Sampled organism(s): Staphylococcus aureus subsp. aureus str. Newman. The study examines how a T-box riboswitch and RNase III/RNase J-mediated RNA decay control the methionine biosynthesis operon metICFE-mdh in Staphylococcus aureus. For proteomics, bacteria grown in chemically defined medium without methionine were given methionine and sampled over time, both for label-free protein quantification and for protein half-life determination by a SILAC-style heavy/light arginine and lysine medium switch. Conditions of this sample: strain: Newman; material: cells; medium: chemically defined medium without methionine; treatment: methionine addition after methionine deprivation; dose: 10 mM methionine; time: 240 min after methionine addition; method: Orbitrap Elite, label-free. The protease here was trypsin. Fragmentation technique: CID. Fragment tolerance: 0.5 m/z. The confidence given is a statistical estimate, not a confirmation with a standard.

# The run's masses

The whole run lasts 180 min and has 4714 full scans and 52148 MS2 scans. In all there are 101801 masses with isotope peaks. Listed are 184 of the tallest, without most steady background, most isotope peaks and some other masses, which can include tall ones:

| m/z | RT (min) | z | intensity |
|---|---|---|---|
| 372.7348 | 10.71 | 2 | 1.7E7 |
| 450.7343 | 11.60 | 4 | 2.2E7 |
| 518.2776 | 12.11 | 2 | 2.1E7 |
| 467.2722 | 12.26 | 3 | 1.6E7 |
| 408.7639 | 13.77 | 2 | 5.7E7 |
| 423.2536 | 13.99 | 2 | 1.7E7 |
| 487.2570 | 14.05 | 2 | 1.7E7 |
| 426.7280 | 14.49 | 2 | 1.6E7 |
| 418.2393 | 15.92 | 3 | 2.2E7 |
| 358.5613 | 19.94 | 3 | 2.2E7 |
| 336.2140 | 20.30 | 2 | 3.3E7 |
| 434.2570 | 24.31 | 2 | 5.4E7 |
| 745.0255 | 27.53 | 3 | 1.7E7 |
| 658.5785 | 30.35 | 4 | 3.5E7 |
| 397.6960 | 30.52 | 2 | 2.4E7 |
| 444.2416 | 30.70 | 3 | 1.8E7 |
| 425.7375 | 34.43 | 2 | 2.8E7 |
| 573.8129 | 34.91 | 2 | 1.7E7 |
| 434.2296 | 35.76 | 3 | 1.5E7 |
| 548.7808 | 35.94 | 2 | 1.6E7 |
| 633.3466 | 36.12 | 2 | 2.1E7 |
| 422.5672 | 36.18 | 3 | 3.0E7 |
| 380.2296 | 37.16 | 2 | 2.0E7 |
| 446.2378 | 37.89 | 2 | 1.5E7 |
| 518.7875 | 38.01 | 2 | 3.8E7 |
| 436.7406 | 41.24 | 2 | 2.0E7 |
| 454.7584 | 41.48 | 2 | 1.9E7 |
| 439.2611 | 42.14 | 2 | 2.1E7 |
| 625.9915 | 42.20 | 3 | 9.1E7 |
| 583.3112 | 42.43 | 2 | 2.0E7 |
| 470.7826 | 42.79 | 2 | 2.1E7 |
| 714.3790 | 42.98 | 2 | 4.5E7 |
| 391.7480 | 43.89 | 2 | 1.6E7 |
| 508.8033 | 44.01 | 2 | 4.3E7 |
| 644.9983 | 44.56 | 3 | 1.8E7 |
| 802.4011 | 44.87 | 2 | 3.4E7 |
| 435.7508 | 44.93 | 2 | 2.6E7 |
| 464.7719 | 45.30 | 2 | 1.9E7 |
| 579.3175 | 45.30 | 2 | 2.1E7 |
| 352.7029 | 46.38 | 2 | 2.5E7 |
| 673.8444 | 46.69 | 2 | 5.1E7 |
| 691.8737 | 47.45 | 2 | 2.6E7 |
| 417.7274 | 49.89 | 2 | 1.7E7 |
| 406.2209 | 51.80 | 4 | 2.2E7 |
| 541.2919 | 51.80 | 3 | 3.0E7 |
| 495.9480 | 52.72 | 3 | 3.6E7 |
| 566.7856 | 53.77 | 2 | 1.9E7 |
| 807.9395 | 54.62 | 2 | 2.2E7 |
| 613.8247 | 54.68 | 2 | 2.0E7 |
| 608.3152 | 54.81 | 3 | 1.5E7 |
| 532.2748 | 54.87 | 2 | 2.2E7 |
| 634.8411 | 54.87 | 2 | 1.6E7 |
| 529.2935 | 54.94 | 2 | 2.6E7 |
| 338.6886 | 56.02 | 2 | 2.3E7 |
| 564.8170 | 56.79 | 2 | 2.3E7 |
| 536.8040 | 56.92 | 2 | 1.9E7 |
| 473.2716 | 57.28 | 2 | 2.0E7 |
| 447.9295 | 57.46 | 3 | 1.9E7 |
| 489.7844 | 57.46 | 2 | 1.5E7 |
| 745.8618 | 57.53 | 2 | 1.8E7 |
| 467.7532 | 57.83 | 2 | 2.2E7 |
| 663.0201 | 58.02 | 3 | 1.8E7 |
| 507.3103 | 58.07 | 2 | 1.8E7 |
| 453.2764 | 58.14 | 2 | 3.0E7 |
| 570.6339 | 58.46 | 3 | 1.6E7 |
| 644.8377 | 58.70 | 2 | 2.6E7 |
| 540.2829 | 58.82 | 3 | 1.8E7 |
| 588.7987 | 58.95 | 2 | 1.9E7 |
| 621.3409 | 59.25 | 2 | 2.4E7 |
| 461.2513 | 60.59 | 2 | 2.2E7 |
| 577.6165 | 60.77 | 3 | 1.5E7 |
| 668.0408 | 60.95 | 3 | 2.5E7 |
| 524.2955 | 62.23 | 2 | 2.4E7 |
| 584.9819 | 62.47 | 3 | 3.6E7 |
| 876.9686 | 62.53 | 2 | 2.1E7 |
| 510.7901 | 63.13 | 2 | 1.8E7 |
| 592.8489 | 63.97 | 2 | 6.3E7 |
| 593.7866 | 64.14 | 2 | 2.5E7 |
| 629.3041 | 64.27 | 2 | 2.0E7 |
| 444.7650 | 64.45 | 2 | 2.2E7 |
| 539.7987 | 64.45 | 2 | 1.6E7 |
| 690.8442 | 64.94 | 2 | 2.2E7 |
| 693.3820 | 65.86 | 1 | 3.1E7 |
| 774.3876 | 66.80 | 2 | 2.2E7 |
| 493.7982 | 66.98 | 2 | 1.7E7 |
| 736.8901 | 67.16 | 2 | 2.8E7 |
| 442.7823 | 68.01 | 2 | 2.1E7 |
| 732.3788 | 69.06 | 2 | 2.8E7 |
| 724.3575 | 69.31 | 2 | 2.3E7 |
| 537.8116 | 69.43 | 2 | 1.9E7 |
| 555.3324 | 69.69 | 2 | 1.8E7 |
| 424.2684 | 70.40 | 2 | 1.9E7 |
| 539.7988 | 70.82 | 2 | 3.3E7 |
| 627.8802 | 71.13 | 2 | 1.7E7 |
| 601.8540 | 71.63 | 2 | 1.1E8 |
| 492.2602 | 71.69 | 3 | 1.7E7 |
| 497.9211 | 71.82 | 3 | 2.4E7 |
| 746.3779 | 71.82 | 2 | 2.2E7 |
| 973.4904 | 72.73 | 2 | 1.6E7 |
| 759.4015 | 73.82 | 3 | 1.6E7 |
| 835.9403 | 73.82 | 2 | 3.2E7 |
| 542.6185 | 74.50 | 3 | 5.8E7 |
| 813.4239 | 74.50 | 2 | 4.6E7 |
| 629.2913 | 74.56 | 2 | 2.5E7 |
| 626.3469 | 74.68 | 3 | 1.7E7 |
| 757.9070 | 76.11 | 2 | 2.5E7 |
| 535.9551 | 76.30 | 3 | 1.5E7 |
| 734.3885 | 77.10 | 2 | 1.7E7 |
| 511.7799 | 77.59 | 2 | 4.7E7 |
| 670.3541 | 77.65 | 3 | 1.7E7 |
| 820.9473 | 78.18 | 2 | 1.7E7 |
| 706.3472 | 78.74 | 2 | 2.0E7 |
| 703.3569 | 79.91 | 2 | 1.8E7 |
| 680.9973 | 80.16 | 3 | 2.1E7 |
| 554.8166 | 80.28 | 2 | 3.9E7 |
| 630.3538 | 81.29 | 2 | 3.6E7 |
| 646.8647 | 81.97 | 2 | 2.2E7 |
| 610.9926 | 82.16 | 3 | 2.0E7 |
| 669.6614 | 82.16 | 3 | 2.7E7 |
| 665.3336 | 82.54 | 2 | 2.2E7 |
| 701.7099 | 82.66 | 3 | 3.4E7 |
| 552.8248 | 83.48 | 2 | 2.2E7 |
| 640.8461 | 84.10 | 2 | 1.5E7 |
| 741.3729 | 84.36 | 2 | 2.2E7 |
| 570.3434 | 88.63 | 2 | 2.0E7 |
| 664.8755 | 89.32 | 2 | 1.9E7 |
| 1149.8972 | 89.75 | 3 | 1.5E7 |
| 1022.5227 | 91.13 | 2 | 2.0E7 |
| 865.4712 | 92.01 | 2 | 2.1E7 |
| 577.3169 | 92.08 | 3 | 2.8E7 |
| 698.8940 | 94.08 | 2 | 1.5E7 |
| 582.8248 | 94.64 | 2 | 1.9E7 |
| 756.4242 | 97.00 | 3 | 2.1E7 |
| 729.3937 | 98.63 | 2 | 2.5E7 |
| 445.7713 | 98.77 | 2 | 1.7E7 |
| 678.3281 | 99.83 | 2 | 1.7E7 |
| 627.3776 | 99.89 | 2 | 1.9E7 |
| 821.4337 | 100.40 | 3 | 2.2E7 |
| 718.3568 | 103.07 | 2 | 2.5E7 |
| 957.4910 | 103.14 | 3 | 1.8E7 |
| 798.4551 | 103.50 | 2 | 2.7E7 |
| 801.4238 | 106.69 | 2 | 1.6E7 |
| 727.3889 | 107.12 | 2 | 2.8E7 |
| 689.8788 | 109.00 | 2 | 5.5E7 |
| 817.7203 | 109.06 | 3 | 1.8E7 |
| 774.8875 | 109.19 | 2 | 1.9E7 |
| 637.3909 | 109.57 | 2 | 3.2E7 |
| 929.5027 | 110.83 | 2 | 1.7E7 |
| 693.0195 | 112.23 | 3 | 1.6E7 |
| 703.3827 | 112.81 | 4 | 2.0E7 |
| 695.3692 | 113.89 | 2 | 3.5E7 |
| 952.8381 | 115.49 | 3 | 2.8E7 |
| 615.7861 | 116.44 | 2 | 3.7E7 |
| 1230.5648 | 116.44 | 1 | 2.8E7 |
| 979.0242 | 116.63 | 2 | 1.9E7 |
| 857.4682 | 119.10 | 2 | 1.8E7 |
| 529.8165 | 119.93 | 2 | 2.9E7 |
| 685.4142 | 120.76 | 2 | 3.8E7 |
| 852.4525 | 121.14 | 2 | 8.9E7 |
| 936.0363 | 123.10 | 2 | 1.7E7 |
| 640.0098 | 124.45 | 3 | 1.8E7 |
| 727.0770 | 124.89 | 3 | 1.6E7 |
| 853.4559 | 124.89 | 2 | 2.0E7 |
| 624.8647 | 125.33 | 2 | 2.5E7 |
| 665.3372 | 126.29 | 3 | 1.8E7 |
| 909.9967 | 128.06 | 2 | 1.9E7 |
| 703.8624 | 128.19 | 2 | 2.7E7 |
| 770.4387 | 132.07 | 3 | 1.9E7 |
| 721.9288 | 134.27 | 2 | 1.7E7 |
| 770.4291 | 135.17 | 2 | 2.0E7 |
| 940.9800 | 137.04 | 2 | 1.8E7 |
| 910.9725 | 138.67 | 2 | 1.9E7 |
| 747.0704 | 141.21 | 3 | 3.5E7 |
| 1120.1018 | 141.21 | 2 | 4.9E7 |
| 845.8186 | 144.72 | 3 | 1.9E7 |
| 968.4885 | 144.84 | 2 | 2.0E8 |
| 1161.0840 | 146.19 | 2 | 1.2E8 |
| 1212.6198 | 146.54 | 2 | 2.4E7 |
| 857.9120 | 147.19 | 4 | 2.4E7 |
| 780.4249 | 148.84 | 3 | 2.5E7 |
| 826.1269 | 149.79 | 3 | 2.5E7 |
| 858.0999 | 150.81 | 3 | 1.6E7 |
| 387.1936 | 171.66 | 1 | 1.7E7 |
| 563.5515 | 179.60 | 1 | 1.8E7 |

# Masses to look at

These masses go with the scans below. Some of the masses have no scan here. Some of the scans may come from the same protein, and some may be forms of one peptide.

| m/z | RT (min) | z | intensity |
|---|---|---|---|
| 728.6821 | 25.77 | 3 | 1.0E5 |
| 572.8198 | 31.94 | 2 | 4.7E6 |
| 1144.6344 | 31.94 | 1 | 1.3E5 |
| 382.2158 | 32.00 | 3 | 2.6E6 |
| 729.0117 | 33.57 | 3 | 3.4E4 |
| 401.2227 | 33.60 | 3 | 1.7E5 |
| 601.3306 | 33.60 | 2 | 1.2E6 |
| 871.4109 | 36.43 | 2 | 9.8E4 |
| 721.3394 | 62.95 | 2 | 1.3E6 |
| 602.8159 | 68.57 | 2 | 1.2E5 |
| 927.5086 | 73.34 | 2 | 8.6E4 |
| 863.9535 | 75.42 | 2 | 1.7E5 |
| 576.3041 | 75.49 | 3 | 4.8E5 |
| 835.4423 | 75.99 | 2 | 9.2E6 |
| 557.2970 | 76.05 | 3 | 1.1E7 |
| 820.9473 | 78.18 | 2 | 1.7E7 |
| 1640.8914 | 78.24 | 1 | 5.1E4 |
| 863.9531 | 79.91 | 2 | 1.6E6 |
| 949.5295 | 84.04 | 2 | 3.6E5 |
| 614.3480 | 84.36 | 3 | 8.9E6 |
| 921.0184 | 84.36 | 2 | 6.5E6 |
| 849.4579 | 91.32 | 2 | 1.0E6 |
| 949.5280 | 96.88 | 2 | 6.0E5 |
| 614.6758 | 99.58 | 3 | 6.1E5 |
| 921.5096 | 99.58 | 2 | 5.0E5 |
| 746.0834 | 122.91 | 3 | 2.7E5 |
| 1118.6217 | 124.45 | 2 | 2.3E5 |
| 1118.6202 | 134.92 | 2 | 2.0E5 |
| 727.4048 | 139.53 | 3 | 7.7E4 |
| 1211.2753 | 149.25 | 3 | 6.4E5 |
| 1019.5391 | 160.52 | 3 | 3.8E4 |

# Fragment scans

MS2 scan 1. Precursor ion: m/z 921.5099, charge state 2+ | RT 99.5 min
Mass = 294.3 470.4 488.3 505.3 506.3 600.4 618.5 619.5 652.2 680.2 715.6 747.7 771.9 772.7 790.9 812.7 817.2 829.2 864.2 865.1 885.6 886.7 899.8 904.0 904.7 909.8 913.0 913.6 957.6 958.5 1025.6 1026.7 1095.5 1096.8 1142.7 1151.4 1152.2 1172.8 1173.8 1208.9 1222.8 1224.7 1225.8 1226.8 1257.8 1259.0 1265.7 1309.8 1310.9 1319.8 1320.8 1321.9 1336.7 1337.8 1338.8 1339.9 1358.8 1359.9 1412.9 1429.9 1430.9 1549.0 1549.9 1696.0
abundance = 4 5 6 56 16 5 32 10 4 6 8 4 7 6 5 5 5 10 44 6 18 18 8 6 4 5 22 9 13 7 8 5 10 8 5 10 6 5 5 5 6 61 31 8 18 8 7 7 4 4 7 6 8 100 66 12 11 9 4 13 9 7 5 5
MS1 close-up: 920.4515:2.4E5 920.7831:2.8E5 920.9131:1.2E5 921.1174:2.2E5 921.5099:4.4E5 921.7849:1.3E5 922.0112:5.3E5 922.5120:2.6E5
Match: N[+0.9840]AIIATGSRPIEIPNFK
Conf.: probable, 95%
Next best: none in contention
Protein: Dihydrolipoyl dehydrogenase (pdhD, P0A0E8)
Peak labels:
294.3  y2
470.4  y8-H2O++
488.3  y4-NH3
505.3  y4
506.3  y4 isotope
600.4  y5-H2O
618.5  y5
619.5  y5 isotope
680.2  y12++
715.6  y13++
771.9  y14++
864.2  y16++
885.6  b9
957.6  y8
958.5  y8 isotope
1096.8  y9-NH3
1224.7  b12
1225.8  b12 isotope
1257.8  y11
1309.8  a13
1319.8  b13-H2O
1320.8  b13-NH3
1321.9  b13-NH3 isotope
1337.8  b13
1338.8  b13 isotope
1358.8  y12
1359.9  y12 isotope
1412.9  y13-NH3
1429.9  y13
1430.9  y13 isotope
1549.0  b15
1549.9  b15 isotope
1696.0  b16

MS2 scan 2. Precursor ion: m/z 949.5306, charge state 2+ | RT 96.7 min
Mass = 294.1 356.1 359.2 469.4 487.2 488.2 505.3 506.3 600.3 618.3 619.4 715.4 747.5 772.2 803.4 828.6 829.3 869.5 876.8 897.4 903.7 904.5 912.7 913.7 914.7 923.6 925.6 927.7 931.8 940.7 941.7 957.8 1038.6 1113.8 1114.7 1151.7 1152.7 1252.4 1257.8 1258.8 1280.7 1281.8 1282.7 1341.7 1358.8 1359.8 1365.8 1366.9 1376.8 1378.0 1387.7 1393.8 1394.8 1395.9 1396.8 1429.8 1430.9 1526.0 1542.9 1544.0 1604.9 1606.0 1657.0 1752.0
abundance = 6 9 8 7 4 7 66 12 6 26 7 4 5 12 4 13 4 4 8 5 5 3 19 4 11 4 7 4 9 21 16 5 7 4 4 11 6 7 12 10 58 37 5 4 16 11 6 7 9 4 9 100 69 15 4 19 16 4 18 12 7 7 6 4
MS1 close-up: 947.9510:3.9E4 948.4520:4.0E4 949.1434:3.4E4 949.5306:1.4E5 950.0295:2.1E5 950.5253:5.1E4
Against scan 1, this peptide measures about 56.04 Da heavier. The peaks in common include that scan's y2, y4, y5, y11, y12, y13, y13++ and y14++. Moved by the same mass: that scan's b12 to 1280.7, b13 to 1393.8, b15 to 1604.9, b16 to 1752.0.
Match: [+57.0215]-NAIIATGSRPIEIPNFK
Conf.: likely, 70%
Next best: none of these, unlikely, 30%
Protein: Dihydrolipoyl dehydrogenase (pdhD, P0A0E8), if the peptide is right
Peak labels:
294.1  y2
356.1  b3
469.4  b4
487.2  y4-H2O
488.2  y4-NH3
505.3  y4
506.3  y4 isotope
600.3  y5-H2O
618.3  y5
619.4  y5 isotope
715.4  y13++
747.5  y6
772.2  y14++
828.6  y15++
923.6  b9-H2O
940.7  p-H2O++
1038.6  b10
1113.8  y9
1114.7  y9 isotope
1151.7  b11
1152.7  b11 isotope
1257.8  y11
1258.8  y11 isotope
1280.7  b12
1281.8  b12 isotope
1341.7  y12-NH3
1358.8  y12
1359.8  y12 isotope
1365.8  a13
1376.8  b13-NH3
1378.0  b13-NH3 isotope
1393.8  b13
1394.8  b13 isotope
1429.8  y13
1430.9  y13 isotope
1526.0  y14-NH3
1542.9  y14
1544.0  y14 isotope
1604.9  b15
1606.0  b15 isotope
1752.0  b16

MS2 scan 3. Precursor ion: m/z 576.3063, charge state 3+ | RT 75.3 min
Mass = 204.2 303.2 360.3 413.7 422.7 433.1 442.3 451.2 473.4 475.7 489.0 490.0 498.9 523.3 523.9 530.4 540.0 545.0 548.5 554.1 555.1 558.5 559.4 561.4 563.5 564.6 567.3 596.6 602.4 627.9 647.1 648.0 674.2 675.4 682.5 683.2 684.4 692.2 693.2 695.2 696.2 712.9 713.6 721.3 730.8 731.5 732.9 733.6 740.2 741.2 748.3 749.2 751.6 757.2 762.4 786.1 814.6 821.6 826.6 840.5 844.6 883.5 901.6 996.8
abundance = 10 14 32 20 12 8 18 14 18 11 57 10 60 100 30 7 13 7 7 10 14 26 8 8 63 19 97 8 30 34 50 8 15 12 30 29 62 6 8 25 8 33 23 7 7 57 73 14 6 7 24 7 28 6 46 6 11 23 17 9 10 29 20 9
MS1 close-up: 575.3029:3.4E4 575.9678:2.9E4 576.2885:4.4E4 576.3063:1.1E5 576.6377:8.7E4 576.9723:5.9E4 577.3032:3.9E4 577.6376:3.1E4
Match: no confident match

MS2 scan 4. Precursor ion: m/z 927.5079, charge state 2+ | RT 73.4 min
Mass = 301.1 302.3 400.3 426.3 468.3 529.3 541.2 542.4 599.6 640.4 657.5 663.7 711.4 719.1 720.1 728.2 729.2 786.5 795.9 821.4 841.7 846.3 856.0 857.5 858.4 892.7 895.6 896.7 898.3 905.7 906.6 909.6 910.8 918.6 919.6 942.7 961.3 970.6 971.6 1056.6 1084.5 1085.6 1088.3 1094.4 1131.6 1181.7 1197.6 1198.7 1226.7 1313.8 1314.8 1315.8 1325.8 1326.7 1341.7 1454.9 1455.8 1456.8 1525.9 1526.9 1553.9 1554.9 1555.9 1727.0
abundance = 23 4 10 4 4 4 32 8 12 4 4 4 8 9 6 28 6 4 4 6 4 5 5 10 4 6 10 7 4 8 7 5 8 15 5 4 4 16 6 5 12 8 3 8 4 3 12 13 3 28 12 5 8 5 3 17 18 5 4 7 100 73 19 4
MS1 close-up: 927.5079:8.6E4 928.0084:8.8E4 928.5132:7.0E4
Match: [+57.0215]-RVIDSTGALNLQEVPGK
Conf.: possible, 55%
Next best: none of these, possible, 45%
Protein: Dihydrolipoyl dehydrogenase (pdhD, P0A0E8), if the peptide is right
Peak labels:
301.1  y3
400.3  y4
426.3  b3
529.3  y5
541.2  b4
542.4  b4 isotope
599.6  b11++
640.4  y6-NH3
657.5  y6
711.4  b6-H2O
719.1  b13-H2O++
728.2  b13++
786.5  b7
857.5  b8
858.4  b8 isotope
918.6  p-H2O++
942.7  a9
970.6  b9
971.6  b9 isotope
1056.6  a10
1084.5  b10
1085.6  b10 isotope
1197.6  b11
1226.7  y12
1313.8  y13
1314.8  y13 isotope
1325.8  b12
1326.7  b12 isotope
1454.9  b13
1455.8  b13 isotope
1525.9  a14
1553.9  b14
1554.9  b14 isotope

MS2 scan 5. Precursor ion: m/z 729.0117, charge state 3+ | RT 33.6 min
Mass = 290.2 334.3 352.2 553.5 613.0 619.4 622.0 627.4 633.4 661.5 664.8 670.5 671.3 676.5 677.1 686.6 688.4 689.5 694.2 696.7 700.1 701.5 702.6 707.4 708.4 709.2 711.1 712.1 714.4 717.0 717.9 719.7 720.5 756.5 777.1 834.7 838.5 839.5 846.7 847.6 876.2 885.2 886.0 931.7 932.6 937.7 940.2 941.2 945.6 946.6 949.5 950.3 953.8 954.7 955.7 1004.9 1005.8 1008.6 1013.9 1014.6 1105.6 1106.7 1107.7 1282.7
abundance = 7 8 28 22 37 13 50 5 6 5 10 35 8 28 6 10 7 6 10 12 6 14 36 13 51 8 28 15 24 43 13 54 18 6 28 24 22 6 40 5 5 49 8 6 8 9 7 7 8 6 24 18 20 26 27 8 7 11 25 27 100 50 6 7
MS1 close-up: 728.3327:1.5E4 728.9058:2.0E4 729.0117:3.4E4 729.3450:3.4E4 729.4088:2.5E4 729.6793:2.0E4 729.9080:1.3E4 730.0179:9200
Match: SAEETDN[+0.9840]GVKVTYEAKGEEK
Conf.: possible, 60%
Next best: none of these, possible, 40%
Protein: Dihydrolipoyl dehydrogenase (pdhD, P0A0E8), if the peptide is right
Peak labels:
661.5  y6
676.5  y18+++
700.1  y19+++
719.7  y13++
777.1  y14++
834.7  y15++
885.2  y16++
949.5  y17++
955.7  b18++
1013.9  y18++

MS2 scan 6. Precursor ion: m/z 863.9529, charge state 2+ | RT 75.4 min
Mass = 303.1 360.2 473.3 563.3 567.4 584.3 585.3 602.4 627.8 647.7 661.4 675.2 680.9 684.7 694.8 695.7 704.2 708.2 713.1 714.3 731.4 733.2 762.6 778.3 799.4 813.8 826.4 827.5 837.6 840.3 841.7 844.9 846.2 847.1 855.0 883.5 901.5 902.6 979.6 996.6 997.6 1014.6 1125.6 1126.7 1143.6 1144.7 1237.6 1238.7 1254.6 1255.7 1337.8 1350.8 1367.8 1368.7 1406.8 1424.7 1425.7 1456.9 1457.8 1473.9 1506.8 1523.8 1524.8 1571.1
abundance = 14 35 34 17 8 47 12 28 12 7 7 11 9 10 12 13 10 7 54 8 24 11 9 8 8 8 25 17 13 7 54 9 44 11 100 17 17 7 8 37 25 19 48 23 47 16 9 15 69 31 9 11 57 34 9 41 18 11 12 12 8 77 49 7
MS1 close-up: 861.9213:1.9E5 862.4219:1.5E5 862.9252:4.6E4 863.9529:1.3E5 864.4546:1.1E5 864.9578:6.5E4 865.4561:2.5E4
Match: unassigned

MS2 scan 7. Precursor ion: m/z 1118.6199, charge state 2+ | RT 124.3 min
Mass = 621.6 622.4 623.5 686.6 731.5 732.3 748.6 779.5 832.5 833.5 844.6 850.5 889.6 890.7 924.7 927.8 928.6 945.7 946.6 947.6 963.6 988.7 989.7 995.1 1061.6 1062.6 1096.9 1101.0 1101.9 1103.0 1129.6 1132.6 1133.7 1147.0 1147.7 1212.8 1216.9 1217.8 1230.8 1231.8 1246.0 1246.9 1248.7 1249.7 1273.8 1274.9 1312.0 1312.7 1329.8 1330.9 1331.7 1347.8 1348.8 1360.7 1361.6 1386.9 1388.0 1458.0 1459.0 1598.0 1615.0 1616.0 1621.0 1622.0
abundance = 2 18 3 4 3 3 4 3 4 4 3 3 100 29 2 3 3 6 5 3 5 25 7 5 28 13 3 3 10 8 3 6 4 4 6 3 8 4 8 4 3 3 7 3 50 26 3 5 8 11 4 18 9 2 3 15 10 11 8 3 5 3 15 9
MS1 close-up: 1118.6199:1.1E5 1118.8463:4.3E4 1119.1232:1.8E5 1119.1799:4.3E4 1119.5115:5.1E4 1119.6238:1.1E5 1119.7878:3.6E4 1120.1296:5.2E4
Match: TSISNIYAIGDIVPGLPLAH[+57.0215]K
Conf.: likely, 65%
Next best: none of these, unlikely, 35%
Protein: Dihydrolipoyl dehydrogenase (pdhD, P0A0E8), if the peptide is right
Peak labels:
622.4  y5
623.5  y5 isotope
779.5  b7
832.5  b8-H2O
850.5  b8
889.6  y8
890.7  y8 isotope
924.7  y17++
945.7  b9-H2O
963.6  b9
988.7  y9
989.7  y9 isotope
1101.9  y10
1103.0  y10 isotope
1216.9  y11
1217.8  y11 isotope
1230.8  b12-H2O
1248.7  b12
1249.7  b12 isotope
1273.8  y12
1274.9  y12 isotope
1329.8  b13-H2O
1330.9  b13-NH3
1331.7  b13-NH3 isotope
1347.8  b13
1348.8  b13 isotope
1386.9  y13
1388.0  y13 isotope
1458.0  y14
1459.0  y14 isotope
1615.0  b16
1616.0  b16 isotope
1621.0  y15
1622.0  y15 isotope

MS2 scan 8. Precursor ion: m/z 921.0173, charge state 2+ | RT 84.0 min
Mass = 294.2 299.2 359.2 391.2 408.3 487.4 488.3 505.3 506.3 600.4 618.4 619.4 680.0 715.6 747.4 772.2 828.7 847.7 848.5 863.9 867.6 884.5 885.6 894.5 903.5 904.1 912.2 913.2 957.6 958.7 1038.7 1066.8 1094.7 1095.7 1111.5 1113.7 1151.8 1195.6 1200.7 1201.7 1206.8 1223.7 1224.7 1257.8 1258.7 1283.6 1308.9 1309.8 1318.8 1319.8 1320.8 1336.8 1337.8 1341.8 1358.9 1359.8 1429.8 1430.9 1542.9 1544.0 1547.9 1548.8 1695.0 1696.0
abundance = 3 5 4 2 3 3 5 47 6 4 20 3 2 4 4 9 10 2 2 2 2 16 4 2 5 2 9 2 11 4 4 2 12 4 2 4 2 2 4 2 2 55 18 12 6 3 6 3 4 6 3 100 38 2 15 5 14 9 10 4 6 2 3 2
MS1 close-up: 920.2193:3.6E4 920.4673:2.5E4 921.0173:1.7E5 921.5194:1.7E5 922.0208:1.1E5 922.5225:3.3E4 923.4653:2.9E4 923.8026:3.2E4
Compared with scan 1, this peptide measures about 0.99 Da lighter. Recurring here: scan 1's y8, y11, y12, y12++, y13, y13++, y14++ and y16++.
Match: NAIIATGSRPIEIPNFK
Conf.: confident, 99%
Next best: none in contention
Protein: Dihydrolipoyl dehydrogenase (pdhD, P0A0E8)
Peak labels:
294.2  y2
299.2  b3
391.2  y3-NH3
408.3  y3
487.4  y4-H2O
488.3  y4-NH3
505.3  y4
506.3  y4 isotope
600.4  y5-H2O
618.4  y5
619.4  y5 isotope
680.0  y12++
715.6  y13++
747.4  y6
772.2  y14++
828.7  y15++
863.9  y16++
867.6  b9-NH3
884.5  b9
885.6  b9 isotope
912.2  p-H2O++
957.6  y8
958.7  y8 isotope
1094.7  b11
1113.7  y9
1200.7  y10
1201.7  y10 isotope
1206.8  b12-NH3
1223.7  b12
1224.7  b12 isotope
1257.8  y11
1258.7  y11 isotope
1308.9  a13
1318.8  b13-H2O
1319.8  b13-NH3
1320.8  b13-NH3 isotope
1336.8  b13
1337.8  b13 isotope
1341.8  y12-NH3
1358.9  y12
1359.8  y12 isotope
1429.8  y13
1430.9  y13 isotope
1542.9  y14
1544.0  y14 isotope
1547.9  b15
1548.8  b15 isotope
1695.0  b16
1696.0  b16 isotope

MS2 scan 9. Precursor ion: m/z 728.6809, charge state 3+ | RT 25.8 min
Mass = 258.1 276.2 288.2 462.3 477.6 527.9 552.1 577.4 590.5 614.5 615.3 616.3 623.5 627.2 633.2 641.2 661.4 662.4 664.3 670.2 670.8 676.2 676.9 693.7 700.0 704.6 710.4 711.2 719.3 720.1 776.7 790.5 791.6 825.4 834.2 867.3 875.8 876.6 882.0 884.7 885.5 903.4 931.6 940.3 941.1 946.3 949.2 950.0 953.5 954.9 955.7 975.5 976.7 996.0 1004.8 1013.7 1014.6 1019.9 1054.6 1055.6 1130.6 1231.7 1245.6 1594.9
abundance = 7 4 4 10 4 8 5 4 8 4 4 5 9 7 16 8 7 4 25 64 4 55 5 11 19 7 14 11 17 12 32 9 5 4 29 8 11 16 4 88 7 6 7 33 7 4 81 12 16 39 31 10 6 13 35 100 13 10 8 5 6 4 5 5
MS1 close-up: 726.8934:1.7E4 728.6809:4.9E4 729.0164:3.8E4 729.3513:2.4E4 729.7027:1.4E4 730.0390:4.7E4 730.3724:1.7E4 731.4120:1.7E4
Match: SAEETDNGVKVTYEAKGEEK
Conf.: confident, 99%
Next best: none in contention
Protein: Dihydrolipoyl dehydrogenase (pdhD, P0A0E8)
Peak labels:
258.1  y2-H2O
276.2  y2
288.2  b3
462.3  y4
527.9  y9++
577.4  y10++
590.5  y5
616.3  b12++
633.2  b6
641.2  y11++
661.4  y6
662.4  y6 isotope
676.2  y18+++
700.0  y19+++
710.4  y13-H2O++
719.3  y13++ or a7
776.7  y14++
790.5  y7
791.6  y7 isotope
834.2  y15++
875.8  y16-H2O++ or y16-NH3++
884.7  y16++
903.4  b9
949.2  y17++
953.5  y8
954.9  b18++
1013.7  y18++
1019.9  b19++
1054.6  y9
1055.6  y9 isotope
1130.6  b11
1231.7  b12
1594.9  b15

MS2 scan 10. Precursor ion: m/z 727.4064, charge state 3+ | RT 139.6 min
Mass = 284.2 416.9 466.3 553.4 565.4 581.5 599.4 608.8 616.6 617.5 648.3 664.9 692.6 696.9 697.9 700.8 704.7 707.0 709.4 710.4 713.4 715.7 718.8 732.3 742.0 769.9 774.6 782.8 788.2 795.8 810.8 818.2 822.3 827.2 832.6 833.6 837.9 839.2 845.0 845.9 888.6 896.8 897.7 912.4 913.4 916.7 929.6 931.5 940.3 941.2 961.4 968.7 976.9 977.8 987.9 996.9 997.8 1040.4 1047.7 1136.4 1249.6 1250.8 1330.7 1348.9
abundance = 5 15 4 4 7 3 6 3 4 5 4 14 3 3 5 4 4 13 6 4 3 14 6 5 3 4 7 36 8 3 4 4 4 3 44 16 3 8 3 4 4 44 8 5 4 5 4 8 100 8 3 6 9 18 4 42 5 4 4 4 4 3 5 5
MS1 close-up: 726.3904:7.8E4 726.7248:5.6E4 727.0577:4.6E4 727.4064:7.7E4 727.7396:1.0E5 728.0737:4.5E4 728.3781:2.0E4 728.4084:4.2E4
Match: TSISN[+0.9840]IYAIGDIVPGLPLAHK
Conf.: probable, 95%
Next best: none in contention
Protein: Dihydrolipoyl dehydrogenase (pdhD, P0A0E8)
Peak labels:
416.9  y8++
565.4  y5
599.4  b6-H2O
617.5  b6
664.9  y19+++
782.8  y15++
832.6  y8
833.6  y8 isotope
839.2  y16++
896.8  y17++
940.3  y18++
996.9  y19++
1040.4  y20++
1249.6  b12
1250.8  b12 isotope
1348.9  b13

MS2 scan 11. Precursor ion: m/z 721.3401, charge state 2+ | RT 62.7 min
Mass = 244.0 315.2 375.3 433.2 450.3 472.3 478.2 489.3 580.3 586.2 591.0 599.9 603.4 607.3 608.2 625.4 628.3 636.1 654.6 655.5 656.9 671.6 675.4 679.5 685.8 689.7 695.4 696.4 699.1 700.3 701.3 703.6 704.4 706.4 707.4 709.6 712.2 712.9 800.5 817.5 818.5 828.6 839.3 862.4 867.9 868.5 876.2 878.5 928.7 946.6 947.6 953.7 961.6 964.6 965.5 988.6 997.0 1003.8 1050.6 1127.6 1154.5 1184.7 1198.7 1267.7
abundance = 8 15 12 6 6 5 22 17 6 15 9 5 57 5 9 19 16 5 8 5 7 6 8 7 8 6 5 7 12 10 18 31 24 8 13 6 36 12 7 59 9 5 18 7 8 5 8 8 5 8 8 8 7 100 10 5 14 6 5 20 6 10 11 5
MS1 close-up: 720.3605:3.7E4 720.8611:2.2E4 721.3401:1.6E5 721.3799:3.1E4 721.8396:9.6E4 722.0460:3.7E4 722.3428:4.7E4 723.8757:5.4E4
Match: [+57.0215]-GEAYFVDNNSLR
Conf.: possible, 60%
Next best: GE[+57.0215]AYFVDNNSLR, unlikely, 10%; none of these, unlikely, 30%
Too few site-determining ions to place the modification firmly.
Protein: Dihydrolipoyl dehydrogenase (pdhD, P0A0E8), if the peptide is right
Peak labels, assuming the first:
315.2  b3
375.3  y3
450.3  a4
472.3  y4-NH3
478.2  b4
489.3  y4
591.0  y10-H2O++
599.9  y10++
603.4  y5
607.3  b5-H2O
625.4  b5
696.4  a6
706.4  b6-H2O
712.2  p-H2O++
800.5  y7-NH3
817.5  y7
818.5  y7 isotope
839.3  b7
946.6  y8-H2O
947.6  y8-NH3
964.6  y8
965.5  y8 isotope
1127.6  y9
1154.5  b10
1198.7  y10
1267.7  b11

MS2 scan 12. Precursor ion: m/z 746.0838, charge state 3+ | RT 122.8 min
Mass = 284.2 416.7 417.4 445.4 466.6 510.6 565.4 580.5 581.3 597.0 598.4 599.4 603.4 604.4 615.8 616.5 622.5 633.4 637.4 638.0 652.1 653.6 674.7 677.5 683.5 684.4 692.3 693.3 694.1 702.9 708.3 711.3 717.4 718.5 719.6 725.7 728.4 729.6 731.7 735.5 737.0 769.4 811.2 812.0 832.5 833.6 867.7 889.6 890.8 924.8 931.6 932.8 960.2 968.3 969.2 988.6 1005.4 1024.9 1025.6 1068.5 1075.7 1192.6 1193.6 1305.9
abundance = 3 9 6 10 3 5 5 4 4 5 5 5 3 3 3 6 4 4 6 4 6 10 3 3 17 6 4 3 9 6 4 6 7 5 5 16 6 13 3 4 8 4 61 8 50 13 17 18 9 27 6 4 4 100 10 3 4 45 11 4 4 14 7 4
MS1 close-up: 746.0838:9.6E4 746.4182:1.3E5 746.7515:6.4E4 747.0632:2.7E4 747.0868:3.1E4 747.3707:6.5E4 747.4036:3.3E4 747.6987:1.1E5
Against scan 10, the neutral mass is about 56.03 Da heavier. The peaks in common include that scan's y5, y8 and y8++. Moved by the same mass, divided by the ion's charge: scan 10's y15++ to 811.2, y17++ to 924.8, y18++ to 968.3, y19++ to 1024.9, y19+++ to 683.5.
Match: TSISNIYAIGD[+57.0215]IVPGLPLAHK
Conf.: likely, 70%
Next best: none of these, unlikely, 30%
Protein: Dihydrolipoyl dehydrogenase (pdhD, P0A0E8), if the peptide is right
Peak labels:
416.7  y8++
565.4  y5
597.0  b11++
598.4  b6-H2O
616.5  b6
637.4  y12++
653.6  b12++
683.5  y19+++
694.1  y13++ or b13-H2O++
702.9  b13++
729.6  y14++
735.5  y7
811.2  y15++
832.5  y8
833.6  y8 isotope
867.7  y16++
924.8  y17++
931.6  y9
932.8  y9 isotope
968.3  y18++
1024.9  y19++
1192.6  b11
1193.6  b11 isotope

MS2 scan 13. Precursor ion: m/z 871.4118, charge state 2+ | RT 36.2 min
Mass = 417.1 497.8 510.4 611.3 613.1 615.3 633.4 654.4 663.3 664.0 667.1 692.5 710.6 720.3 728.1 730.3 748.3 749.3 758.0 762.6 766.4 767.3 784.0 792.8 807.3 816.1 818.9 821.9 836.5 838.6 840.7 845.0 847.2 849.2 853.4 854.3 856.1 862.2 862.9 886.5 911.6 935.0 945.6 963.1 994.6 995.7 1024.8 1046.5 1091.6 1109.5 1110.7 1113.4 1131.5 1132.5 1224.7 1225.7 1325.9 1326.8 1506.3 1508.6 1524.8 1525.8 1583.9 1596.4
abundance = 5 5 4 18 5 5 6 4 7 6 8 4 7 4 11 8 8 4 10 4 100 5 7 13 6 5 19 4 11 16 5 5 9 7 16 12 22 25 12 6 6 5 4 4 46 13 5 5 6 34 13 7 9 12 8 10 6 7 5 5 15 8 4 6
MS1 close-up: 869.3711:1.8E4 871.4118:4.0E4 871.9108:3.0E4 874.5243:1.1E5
Relative to scan 9, this peptide measures about 442.21 Da lighter. The peaks in common include that scan's b6. Moved by the same mass, divided by the ion's charge: scan 9's y15++ to 613.1 (y11++ here), y16++ to 663.3 (y12++ here), y17++ to 728.1 (y13++ here), y18++ to 792.8 (y14++ here).
Match: SAEETDN[+0.9840]GVKVTYEAK
Conf.: confident, 99%
Next best: none in contention
Protein: Dihydrolipoyl dehydrogenase (pdhD, P0A0E8)
Peak labels:
417.1  b4
510.4  y4
611.3  y5
613.1  y11++
615.3  b6-H2O
633.4  b6
663.3  y12++
692.5  y6-H2O
710.6  y6
720.3  a7
728.1  y13++
730.3  b7-H2O
748.3  b7
749.3  b7 isotope
792.8  y14++
818.9  y15-H2O++
838.6  y7
862.2  p-H2O++
886.5  b9-H2O
994.6  y9
995.7  y9 isotope
1091.6  y10-H2O
1109.5  y10
1110.7  y10 isotope
1113.4  b11-H2O
1131.5  b11
1224.7  y11
1325.9  y12
1524.8  b14
1525.8  b14 isotope
1583.9  y14

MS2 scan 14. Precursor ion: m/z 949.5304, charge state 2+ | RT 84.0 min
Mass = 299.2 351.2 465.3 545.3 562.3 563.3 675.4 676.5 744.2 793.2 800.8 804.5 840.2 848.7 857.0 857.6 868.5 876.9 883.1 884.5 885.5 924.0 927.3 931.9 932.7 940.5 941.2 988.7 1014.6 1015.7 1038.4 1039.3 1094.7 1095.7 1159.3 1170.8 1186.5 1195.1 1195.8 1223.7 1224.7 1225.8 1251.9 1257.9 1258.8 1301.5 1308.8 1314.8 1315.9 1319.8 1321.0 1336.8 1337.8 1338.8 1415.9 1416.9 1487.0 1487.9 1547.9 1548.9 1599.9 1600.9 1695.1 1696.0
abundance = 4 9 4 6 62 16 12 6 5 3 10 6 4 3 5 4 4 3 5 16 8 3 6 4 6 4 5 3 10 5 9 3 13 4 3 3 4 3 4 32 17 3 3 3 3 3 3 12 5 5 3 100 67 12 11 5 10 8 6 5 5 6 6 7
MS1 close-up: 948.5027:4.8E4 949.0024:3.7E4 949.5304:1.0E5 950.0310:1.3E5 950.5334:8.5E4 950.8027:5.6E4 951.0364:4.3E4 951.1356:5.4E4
Match: unassigned

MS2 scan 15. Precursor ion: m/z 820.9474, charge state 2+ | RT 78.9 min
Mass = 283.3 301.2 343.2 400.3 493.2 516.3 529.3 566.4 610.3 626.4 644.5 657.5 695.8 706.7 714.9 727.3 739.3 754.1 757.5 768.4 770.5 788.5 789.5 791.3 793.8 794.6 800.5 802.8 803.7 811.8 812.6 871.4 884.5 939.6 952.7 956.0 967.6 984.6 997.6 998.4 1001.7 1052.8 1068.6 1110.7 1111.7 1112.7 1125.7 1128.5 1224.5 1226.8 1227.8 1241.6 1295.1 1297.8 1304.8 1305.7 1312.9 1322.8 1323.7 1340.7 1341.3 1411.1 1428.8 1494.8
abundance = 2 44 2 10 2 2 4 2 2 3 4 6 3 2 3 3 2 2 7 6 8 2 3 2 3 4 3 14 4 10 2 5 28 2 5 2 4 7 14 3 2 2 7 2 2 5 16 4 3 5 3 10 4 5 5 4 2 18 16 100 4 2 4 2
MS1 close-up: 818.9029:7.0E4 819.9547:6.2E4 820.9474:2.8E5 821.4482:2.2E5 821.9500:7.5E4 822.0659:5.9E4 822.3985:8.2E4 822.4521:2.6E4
Match: VIDSTGALNLQEVPGK
Conf.: confident, 99%
Next best: none in contention
Protein: Dihydrolipoyl dehydrogenase (pdhD, P0A0E8)
Peak labels:
283.3  y3-H2O
301.2  y3
400.3  y4
516.3  b5
529.3  y5
626.4  b7-H2O
644.5  b7
714.9  y14++
757.5  b8
770.5  y7
811.8  p-H2O++
871.4  b9
884.5  y8
967.6  b10-NH3
984.6  b10
997.6  y9
1068.6  y10
1112.7  b11
1125.7  y11
1226.8  y12
1227.8  y12 isotope
1241.6  b12
1322.8  b13-H2O
1340.7  b13
1428.8  y14
1494.8  b15

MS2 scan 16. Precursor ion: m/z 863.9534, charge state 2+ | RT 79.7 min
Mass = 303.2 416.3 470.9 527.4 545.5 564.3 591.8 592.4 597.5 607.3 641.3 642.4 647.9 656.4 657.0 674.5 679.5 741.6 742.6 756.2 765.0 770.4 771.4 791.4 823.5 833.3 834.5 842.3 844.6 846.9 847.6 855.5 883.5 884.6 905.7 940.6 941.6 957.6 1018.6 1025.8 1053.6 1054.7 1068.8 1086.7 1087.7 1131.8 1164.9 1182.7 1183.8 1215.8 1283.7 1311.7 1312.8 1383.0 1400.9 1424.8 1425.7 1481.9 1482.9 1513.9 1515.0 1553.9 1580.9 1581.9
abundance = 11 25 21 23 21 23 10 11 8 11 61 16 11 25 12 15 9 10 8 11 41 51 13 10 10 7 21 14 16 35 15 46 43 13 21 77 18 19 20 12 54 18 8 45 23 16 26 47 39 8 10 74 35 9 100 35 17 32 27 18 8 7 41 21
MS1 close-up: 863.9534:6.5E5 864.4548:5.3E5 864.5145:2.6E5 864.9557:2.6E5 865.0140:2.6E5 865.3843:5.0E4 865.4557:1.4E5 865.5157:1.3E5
Match: [+57.0215]-RPNTDELGLEELGVK
Conf.: likely, 65%
Next best: RPNTD[+57.0215]ELGLEELGVK, unlikely, 10%; none of these, unlikely, 25%
Too few site-determining ions to place the modification firmly.
Protein: Dihydrolipoyl dehydrogenase (pdhD, P0A0E8), if the peptide is right
Peak labels, assuming the first:
303.2  y3
416.3  y4
527.4  y5-H2O or b9++
545.5  y5
641.3  b5
642.4  b5 isotope
656.4  b11++ or y6-H2O
674.5  y6
741.6  b13++
770.4  b6
771.4  b6 isotope
844.6  y8
883.5  b7
884.6  b7 isotope
940.6  b8
941.6  b8 isotope
957.6  y9
1053.6  b9
1054.7  b9 isotope
1086.7  y10
1087.7  y10 isotope
1182.7  b10
1183.8  b10 isotope
1283.7  a11
1311.7  b11
1312.8  b11 isotope
1424.8  b12
1425.7  b12 isotope
1481.9  b13
1482.9  b13 isotope
1513.9  y14
1515.0  y14 isotope
1580.9  b14
1581.9  b14 isotope

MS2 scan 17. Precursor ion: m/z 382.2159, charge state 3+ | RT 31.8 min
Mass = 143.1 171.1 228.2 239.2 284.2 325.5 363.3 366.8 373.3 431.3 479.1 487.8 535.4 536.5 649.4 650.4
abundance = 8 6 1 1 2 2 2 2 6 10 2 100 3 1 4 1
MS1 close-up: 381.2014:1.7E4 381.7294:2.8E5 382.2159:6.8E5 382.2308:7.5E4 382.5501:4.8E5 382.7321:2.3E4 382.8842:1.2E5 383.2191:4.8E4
Match: GLLEVDKQSR
Conf.: probable, 90%
Next best: none in contention
Protein: Dihydrolipoyl dehydrogenase (pdhD, P0A0E8)
Peak labels:
143.1  a2
171.1  b2
325.5  y8+++
373.3  y3-NH3
431.3  y7++
487.8  y8++
535.4  y9-H2O++

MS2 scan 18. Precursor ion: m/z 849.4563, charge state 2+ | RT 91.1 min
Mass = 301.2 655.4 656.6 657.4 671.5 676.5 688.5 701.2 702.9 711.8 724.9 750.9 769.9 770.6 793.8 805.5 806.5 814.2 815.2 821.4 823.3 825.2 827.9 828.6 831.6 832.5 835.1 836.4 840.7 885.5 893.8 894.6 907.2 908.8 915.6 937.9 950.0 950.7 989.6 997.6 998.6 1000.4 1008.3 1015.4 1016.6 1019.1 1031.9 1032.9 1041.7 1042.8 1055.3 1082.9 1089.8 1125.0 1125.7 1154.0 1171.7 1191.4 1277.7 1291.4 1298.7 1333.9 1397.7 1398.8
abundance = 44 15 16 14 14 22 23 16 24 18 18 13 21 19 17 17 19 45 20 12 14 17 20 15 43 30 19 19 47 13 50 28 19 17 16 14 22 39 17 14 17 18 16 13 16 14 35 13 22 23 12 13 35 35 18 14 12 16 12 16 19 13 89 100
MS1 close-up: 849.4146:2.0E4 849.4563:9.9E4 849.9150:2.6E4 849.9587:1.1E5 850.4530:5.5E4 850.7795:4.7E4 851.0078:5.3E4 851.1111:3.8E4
Match: [+57.0215]-VIDSTGALNLQEVPGK
Conf.: possible, 40%
Next best: none of these, possible, 60%
Protein: Dihydrolipoyl dehydrogenase (pdhD, P0A0E8), if the peptide is right
Peak labels:
301.2  y3
701.2  b7
770.6  y7
840.7  p-H2O++
997.6  y9
1041.7  b10
1125.7  y11
1298.7  b12
1397.7  b13

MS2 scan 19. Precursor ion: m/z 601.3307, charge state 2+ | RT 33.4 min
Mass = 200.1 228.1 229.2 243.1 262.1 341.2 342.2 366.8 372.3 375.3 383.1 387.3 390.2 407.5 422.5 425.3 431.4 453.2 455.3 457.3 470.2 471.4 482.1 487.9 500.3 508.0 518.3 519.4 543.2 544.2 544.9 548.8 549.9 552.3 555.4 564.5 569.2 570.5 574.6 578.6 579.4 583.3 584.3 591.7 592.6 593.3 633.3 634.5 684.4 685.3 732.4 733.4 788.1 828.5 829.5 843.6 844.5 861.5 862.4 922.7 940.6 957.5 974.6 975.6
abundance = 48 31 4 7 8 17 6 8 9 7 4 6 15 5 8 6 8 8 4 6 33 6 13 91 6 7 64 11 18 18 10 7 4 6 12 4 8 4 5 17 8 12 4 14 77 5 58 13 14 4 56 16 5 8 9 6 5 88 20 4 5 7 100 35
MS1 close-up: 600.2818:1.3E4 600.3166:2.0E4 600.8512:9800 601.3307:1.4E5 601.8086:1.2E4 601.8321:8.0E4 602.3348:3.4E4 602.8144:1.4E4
Relative to scan 17, this peptide measures about 57.02 Da heavier. The peaks in common include that scan's y7++ and y8++. Shifted by that mass: scan 17's b2 to 228.1.
Match: [+57.0215]-GLLEVDKQSR
Conf.: probable, 85%
Next best: none of these, unlikely, 15%
Protein: Dihydrolipoyl dehydrogenase (pdhD, P0A0E8)
Peak labels:
200.1  a2
228.1  b2
262.1  y2
341.2  b3
366.8  y6++
372.3  y3-H2O
390.2  y3
431.4  y7++
453.2  b4-NH3
470.2  b4
471.4  b4 isotope
487.9  y8++
500.3  y4-H2O
518.3  y4
519.4  y4 isotope
569.2  b5
592.6  p-H2O++
633.3  y5
634.5  y5 isotope
684.4  b6
685.3  b6 isotope
732.4  y6
733.4  y6 isotope
861.5  y7
862.4  y7 isotope
922.7  b8-H2O
940.6  b8
957.5  y8-NH3
974.6  y8
975.6  y8 isotope

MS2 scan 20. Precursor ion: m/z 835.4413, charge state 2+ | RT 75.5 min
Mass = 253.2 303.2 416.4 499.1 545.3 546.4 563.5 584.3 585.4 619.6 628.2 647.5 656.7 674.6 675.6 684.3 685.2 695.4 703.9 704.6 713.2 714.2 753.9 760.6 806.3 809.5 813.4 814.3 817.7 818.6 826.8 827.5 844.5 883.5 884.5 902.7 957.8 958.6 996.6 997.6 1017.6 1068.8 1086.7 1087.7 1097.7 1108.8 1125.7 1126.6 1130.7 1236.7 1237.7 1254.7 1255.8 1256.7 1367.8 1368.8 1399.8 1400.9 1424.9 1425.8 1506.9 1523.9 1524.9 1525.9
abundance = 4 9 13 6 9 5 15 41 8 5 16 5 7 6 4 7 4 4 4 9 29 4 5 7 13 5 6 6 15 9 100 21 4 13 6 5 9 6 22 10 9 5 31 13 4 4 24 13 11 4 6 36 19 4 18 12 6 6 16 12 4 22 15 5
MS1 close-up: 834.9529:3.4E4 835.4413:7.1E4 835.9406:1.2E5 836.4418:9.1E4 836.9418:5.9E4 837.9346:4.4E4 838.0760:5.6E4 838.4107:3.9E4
Match: RPNTDELGLEELGVK
Conf.: confident, 99%
Next best: none in contention
Protein: Dihydrolipoyl dehydrogenase (pdhD, P0A0E8)
Peak labels:
303.2  y3
416.4  y4
545.3  y5
563.5  b10++
584.3  b5
585.4  b5 isotope
628.2  b11++
674.6  y6
695.4  b6-H2O
809.5  b7-NH3
826.8  p-H2O++
844.5  y8
883.5  b8
884.5  b8 isotope
957.8  y9
958.6  y9 isotope
996.6  b9
997.6  b9 isotope
1068.8  y10-H2O
1086.7  y10
1087.7  y10 isotope
1097.7  a10
1125.7  b10
1126.6  b10 isotope
1236.7  b11-H2O
1237.7  b11-NH3
1254.7  b11
1255.8  b11 isotope
1367.8  b12
1368.8  b12 isotope
1399.8  y13-NH3
1400.9  y13-NH3 isotope
1424.9  b13
1425.8  b13 isotope
1506.9  b14-NH3
1523.9  b14
1524.9  b14 isotope

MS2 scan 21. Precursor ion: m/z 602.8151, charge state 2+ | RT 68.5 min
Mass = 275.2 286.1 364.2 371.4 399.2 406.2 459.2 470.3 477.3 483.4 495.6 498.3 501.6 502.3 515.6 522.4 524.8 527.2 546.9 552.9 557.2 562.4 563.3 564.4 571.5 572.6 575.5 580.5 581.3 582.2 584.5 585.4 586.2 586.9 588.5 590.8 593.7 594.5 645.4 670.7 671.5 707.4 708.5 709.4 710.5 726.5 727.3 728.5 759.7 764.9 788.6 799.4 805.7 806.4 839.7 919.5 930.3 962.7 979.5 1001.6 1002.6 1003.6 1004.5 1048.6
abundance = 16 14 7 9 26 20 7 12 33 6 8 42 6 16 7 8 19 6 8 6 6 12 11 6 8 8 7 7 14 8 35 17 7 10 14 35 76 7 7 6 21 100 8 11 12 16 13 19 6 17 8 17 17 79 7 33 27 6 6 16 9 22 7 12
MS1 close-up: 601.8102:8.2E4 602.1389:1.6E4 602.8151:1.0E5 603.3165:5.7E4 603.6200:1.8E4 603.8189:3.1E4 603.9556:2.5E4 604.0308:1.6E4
Match: unknown

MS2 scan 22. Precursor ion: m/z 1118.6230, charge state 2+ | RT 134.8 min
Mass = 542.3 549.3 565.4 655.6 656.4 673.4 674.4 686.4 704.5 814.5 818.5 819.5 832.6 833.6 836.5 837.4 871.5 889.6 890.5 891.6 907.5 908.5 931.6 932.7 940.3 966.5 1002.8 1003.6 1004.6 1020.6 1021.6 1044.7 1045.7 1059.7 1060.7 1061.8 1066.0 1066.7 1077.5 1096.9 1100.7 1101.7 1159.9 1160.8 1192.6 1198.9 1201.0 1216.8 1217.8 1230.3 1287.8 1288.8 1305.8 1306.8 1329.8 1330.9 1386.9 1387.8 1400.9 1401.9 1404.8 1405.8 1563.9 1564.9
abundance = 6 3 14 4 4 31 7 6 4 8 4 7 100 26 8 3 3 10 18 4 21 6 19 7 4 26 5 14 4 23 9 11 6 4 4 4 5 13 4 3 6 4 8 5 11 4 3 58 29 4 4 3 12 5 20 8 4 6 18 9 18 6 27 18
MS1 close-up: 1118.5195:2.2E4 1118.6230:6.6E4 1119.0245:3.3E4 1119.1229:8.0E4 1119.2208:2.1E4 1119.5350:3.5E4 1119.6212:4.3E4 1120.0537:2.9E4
Match: [+57.0215]-TSISNIYAIGDIVPGLPLAHK
Conf.: possible, 45%
Next best: none of these, possible, 55%
Protein: Dihydrolipoyl dehydrogenase (pdhD, P0A0E8), if the peptide is right
Peak labels:
542.3  b5-H2O
565.4  y5
673.4  b6
674.4  b6 isotope
814.5  y8-H2O
818.5  b7-H2O
819.5  b7-NH3
832.6  y8
833.6  y8 isotope
836.5  b7
837.4  b7 isotope
889.6  b8-H2O
890.5  b8-NH3
891.6  b8-NH3 isotope
907.5  b8
908.5  b8 isotope
931.6  y9
932.7  y9 isotope
1003.6  b9-NH3
1004.6  b9-NH3 isotope
1020.6  b9
1021.6  b9 isotope
1044.7  y10
1045.7  y10 isotope
1059.7  b10-H2O
1077.5  b10
1159.9  y11
1160.8  y11 isotope
1192.6  b11
1198.9  y12-H2O
1216.8  y12
1217.8  y12 isotope
1287.8  b12-H2O
1305.8  b12
1306.8  b12 isotope
1329.8  y13
1330.9  y13 isotope
1386.9  b13-H2O
1387.8  b13-NH3
1400.9  y14
1401.9  y14 isotope
1404.8  b13
1405.8  b13 isotope
1563.9  y15
1564.9  y15 isotope

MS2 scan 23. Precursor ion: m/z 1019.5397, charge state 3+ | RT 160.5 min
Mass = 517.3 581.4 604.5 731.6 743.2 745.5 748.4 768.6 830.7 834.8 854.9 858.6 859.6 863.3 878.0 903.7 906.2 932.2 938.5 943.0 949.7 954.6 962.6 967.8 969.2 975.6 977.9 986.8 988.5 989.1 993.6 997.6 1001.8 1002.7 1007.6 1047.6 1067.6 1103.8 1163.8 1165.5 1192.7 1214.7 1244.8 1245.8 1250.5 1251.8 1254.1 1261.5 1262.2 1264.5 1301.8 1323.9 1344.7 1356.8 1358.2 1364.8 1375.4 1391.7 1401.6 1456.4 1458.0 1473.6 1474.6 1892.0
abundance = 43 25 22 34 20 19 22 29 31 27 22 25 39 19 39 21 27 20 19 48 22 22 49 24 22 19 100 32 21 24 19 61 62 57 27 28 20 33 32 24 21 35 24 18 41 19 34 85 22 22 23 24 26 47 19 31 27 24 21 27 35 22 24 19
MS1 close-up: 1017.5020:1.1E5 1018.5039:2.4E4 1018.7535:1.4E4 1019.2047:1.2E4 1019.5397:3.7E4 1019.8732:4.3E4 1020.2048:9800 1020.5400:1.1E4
Match: LVVVGGGYIGSELGTAFANFGSEVTILEGAK via the M+1 peak
Conf.: likely, 80%
Next best: none of these, unlikely, 20%
Protein: Dihydrolipoyl dehydrogenase (pdhD, P0A0E8), if the peptide is right
Peak labels:
517.3  y5
731.6  y7
745.5  b8
830.7  y8
858.6  b9
878.0  y17++
903.7  b19++
1103.8  y11
1244.8  b13
1245.8  b13 isotope
1250.5  y12
1261.5  b26-H2O++
1301.8  b14
1364.8  y13

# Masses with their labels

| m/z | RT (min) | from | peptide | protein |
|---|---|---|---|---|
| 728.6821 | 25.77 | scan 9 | SAEETDNGVKVTYEAKGEEK | pdhD |
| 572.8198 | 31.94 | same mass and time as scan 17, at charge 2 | GLLEVDKQSR | pdhD |
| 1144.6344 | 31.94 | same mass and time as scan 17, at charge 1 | GLLEVDKQSR | pdhD |
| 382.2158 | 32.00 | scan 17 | GLLEVDKQSR | pdhD |
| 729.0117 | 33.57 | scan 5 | SAEETDN[+0.9840]GVKVTYEAKGEEK (uncertain) | pdhD, if the peptide is right |
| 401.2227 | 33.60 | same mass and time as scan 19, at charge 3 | [+57.0215]-GLLEVDKQSR | pdhD |
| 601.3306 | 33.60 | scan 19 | [+57.0215]-GLLEVDKQSR | pdhD |
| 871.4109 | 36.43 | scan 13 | SAEETDN[+0.9840]GVKVTYEAK | pdhD |
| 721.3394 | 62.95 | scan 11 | [+57.0215]-GEAYFVDNNSLR (uncertain) | pdhD, if the peptide is right |
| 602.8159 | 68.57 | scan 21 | not assigned | - |
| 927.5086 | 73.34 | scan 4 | [+57.0215]-RVIDSTGALNLQEVPGK (uncertain) | pdhD, if the peptide is right |
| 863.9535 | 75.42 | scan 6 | not assigned | - |
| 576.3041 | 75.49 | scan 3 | not assigned | - |
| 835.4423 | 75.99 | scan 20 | RPNTDELGLEELGVK | pdhD |
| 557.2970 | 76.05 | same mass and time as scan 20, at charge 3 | RPNTDELGLEELGVK | pdhD |
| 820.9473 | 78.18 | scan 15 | VIDSTGALNLQEVPGK | pdhD |
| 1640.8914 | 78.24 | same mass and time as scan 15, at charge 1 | VIDSTGALNLQEVPGK | pdhD |
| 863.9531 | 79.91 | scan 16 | [+57.0215]-RPNTDELGLEELGVK (uncertain) | pdhD, if the peptide is right |
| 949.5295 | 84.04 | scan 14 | not assigned | - |
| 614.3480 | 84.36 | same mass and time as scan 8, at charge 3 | NAIIATGSRPIEIPNFK | pdhD |
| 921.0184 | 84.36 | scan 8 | NAIIATGSRPIEIPNFK | pdhD |
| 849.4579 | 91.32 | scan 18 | [+57.0215]-VIDSTGALNLQEVPGK (only a guess) | pdhD, if the peptide is right |
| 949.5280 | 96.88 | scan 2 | [+57.0215]-NAIIATGSRPIEIPNFK (uncertain) | pdhD, if the peptide is right |
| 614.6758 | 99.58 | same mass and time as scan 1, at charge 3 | N[+0.9840]AIIATGSRPIEIPNFK | pdhD |
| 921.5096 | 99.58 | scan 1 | N[+0.9840]AIIATGSRPIEIPNFK | pdhD |
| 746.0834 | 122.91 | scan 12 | TSISNIYAIGD[+57.0215]IVPGLPLAHK (uncertain) | pdhD, if the peptide is right |
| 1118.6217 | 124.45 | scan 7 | TSISNIYAIGDIVPGLPLAH[+57.0215]K (uncertain) | pdhD, if the peptide is right |
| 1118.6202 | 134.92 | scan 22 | [+57.0215]-TSISNIYAIGDIVPGLPLAHK (only a guess) | pdhD, if the peptide is right |
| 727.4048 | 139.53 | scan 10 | TSISN[+0.9840]IYAIGDIVPGLPLAHK | pdhD |
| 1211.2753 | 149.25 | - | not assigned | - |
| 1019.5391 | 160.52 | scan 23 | LVVVGGGYIGSELGTAFANFGSEVTILEGAK via the M+1 peak (uncertain) | pdhD, if the peptide is right |

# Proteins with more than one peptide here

- Scans 1, 8, 9, 10, 13, 15, 17, 19 and 20: 7 peptides of Dihydrolipoyl dehydrogenase (pdhD, P0A0E8). These scans cover residues 142-158, 163-178, 242-261, 275-289 and 294-324 of its 468 residues. Scans 2, 4, 5, 7, 11, 12, 16, 18, 22 and 23 may belong here too.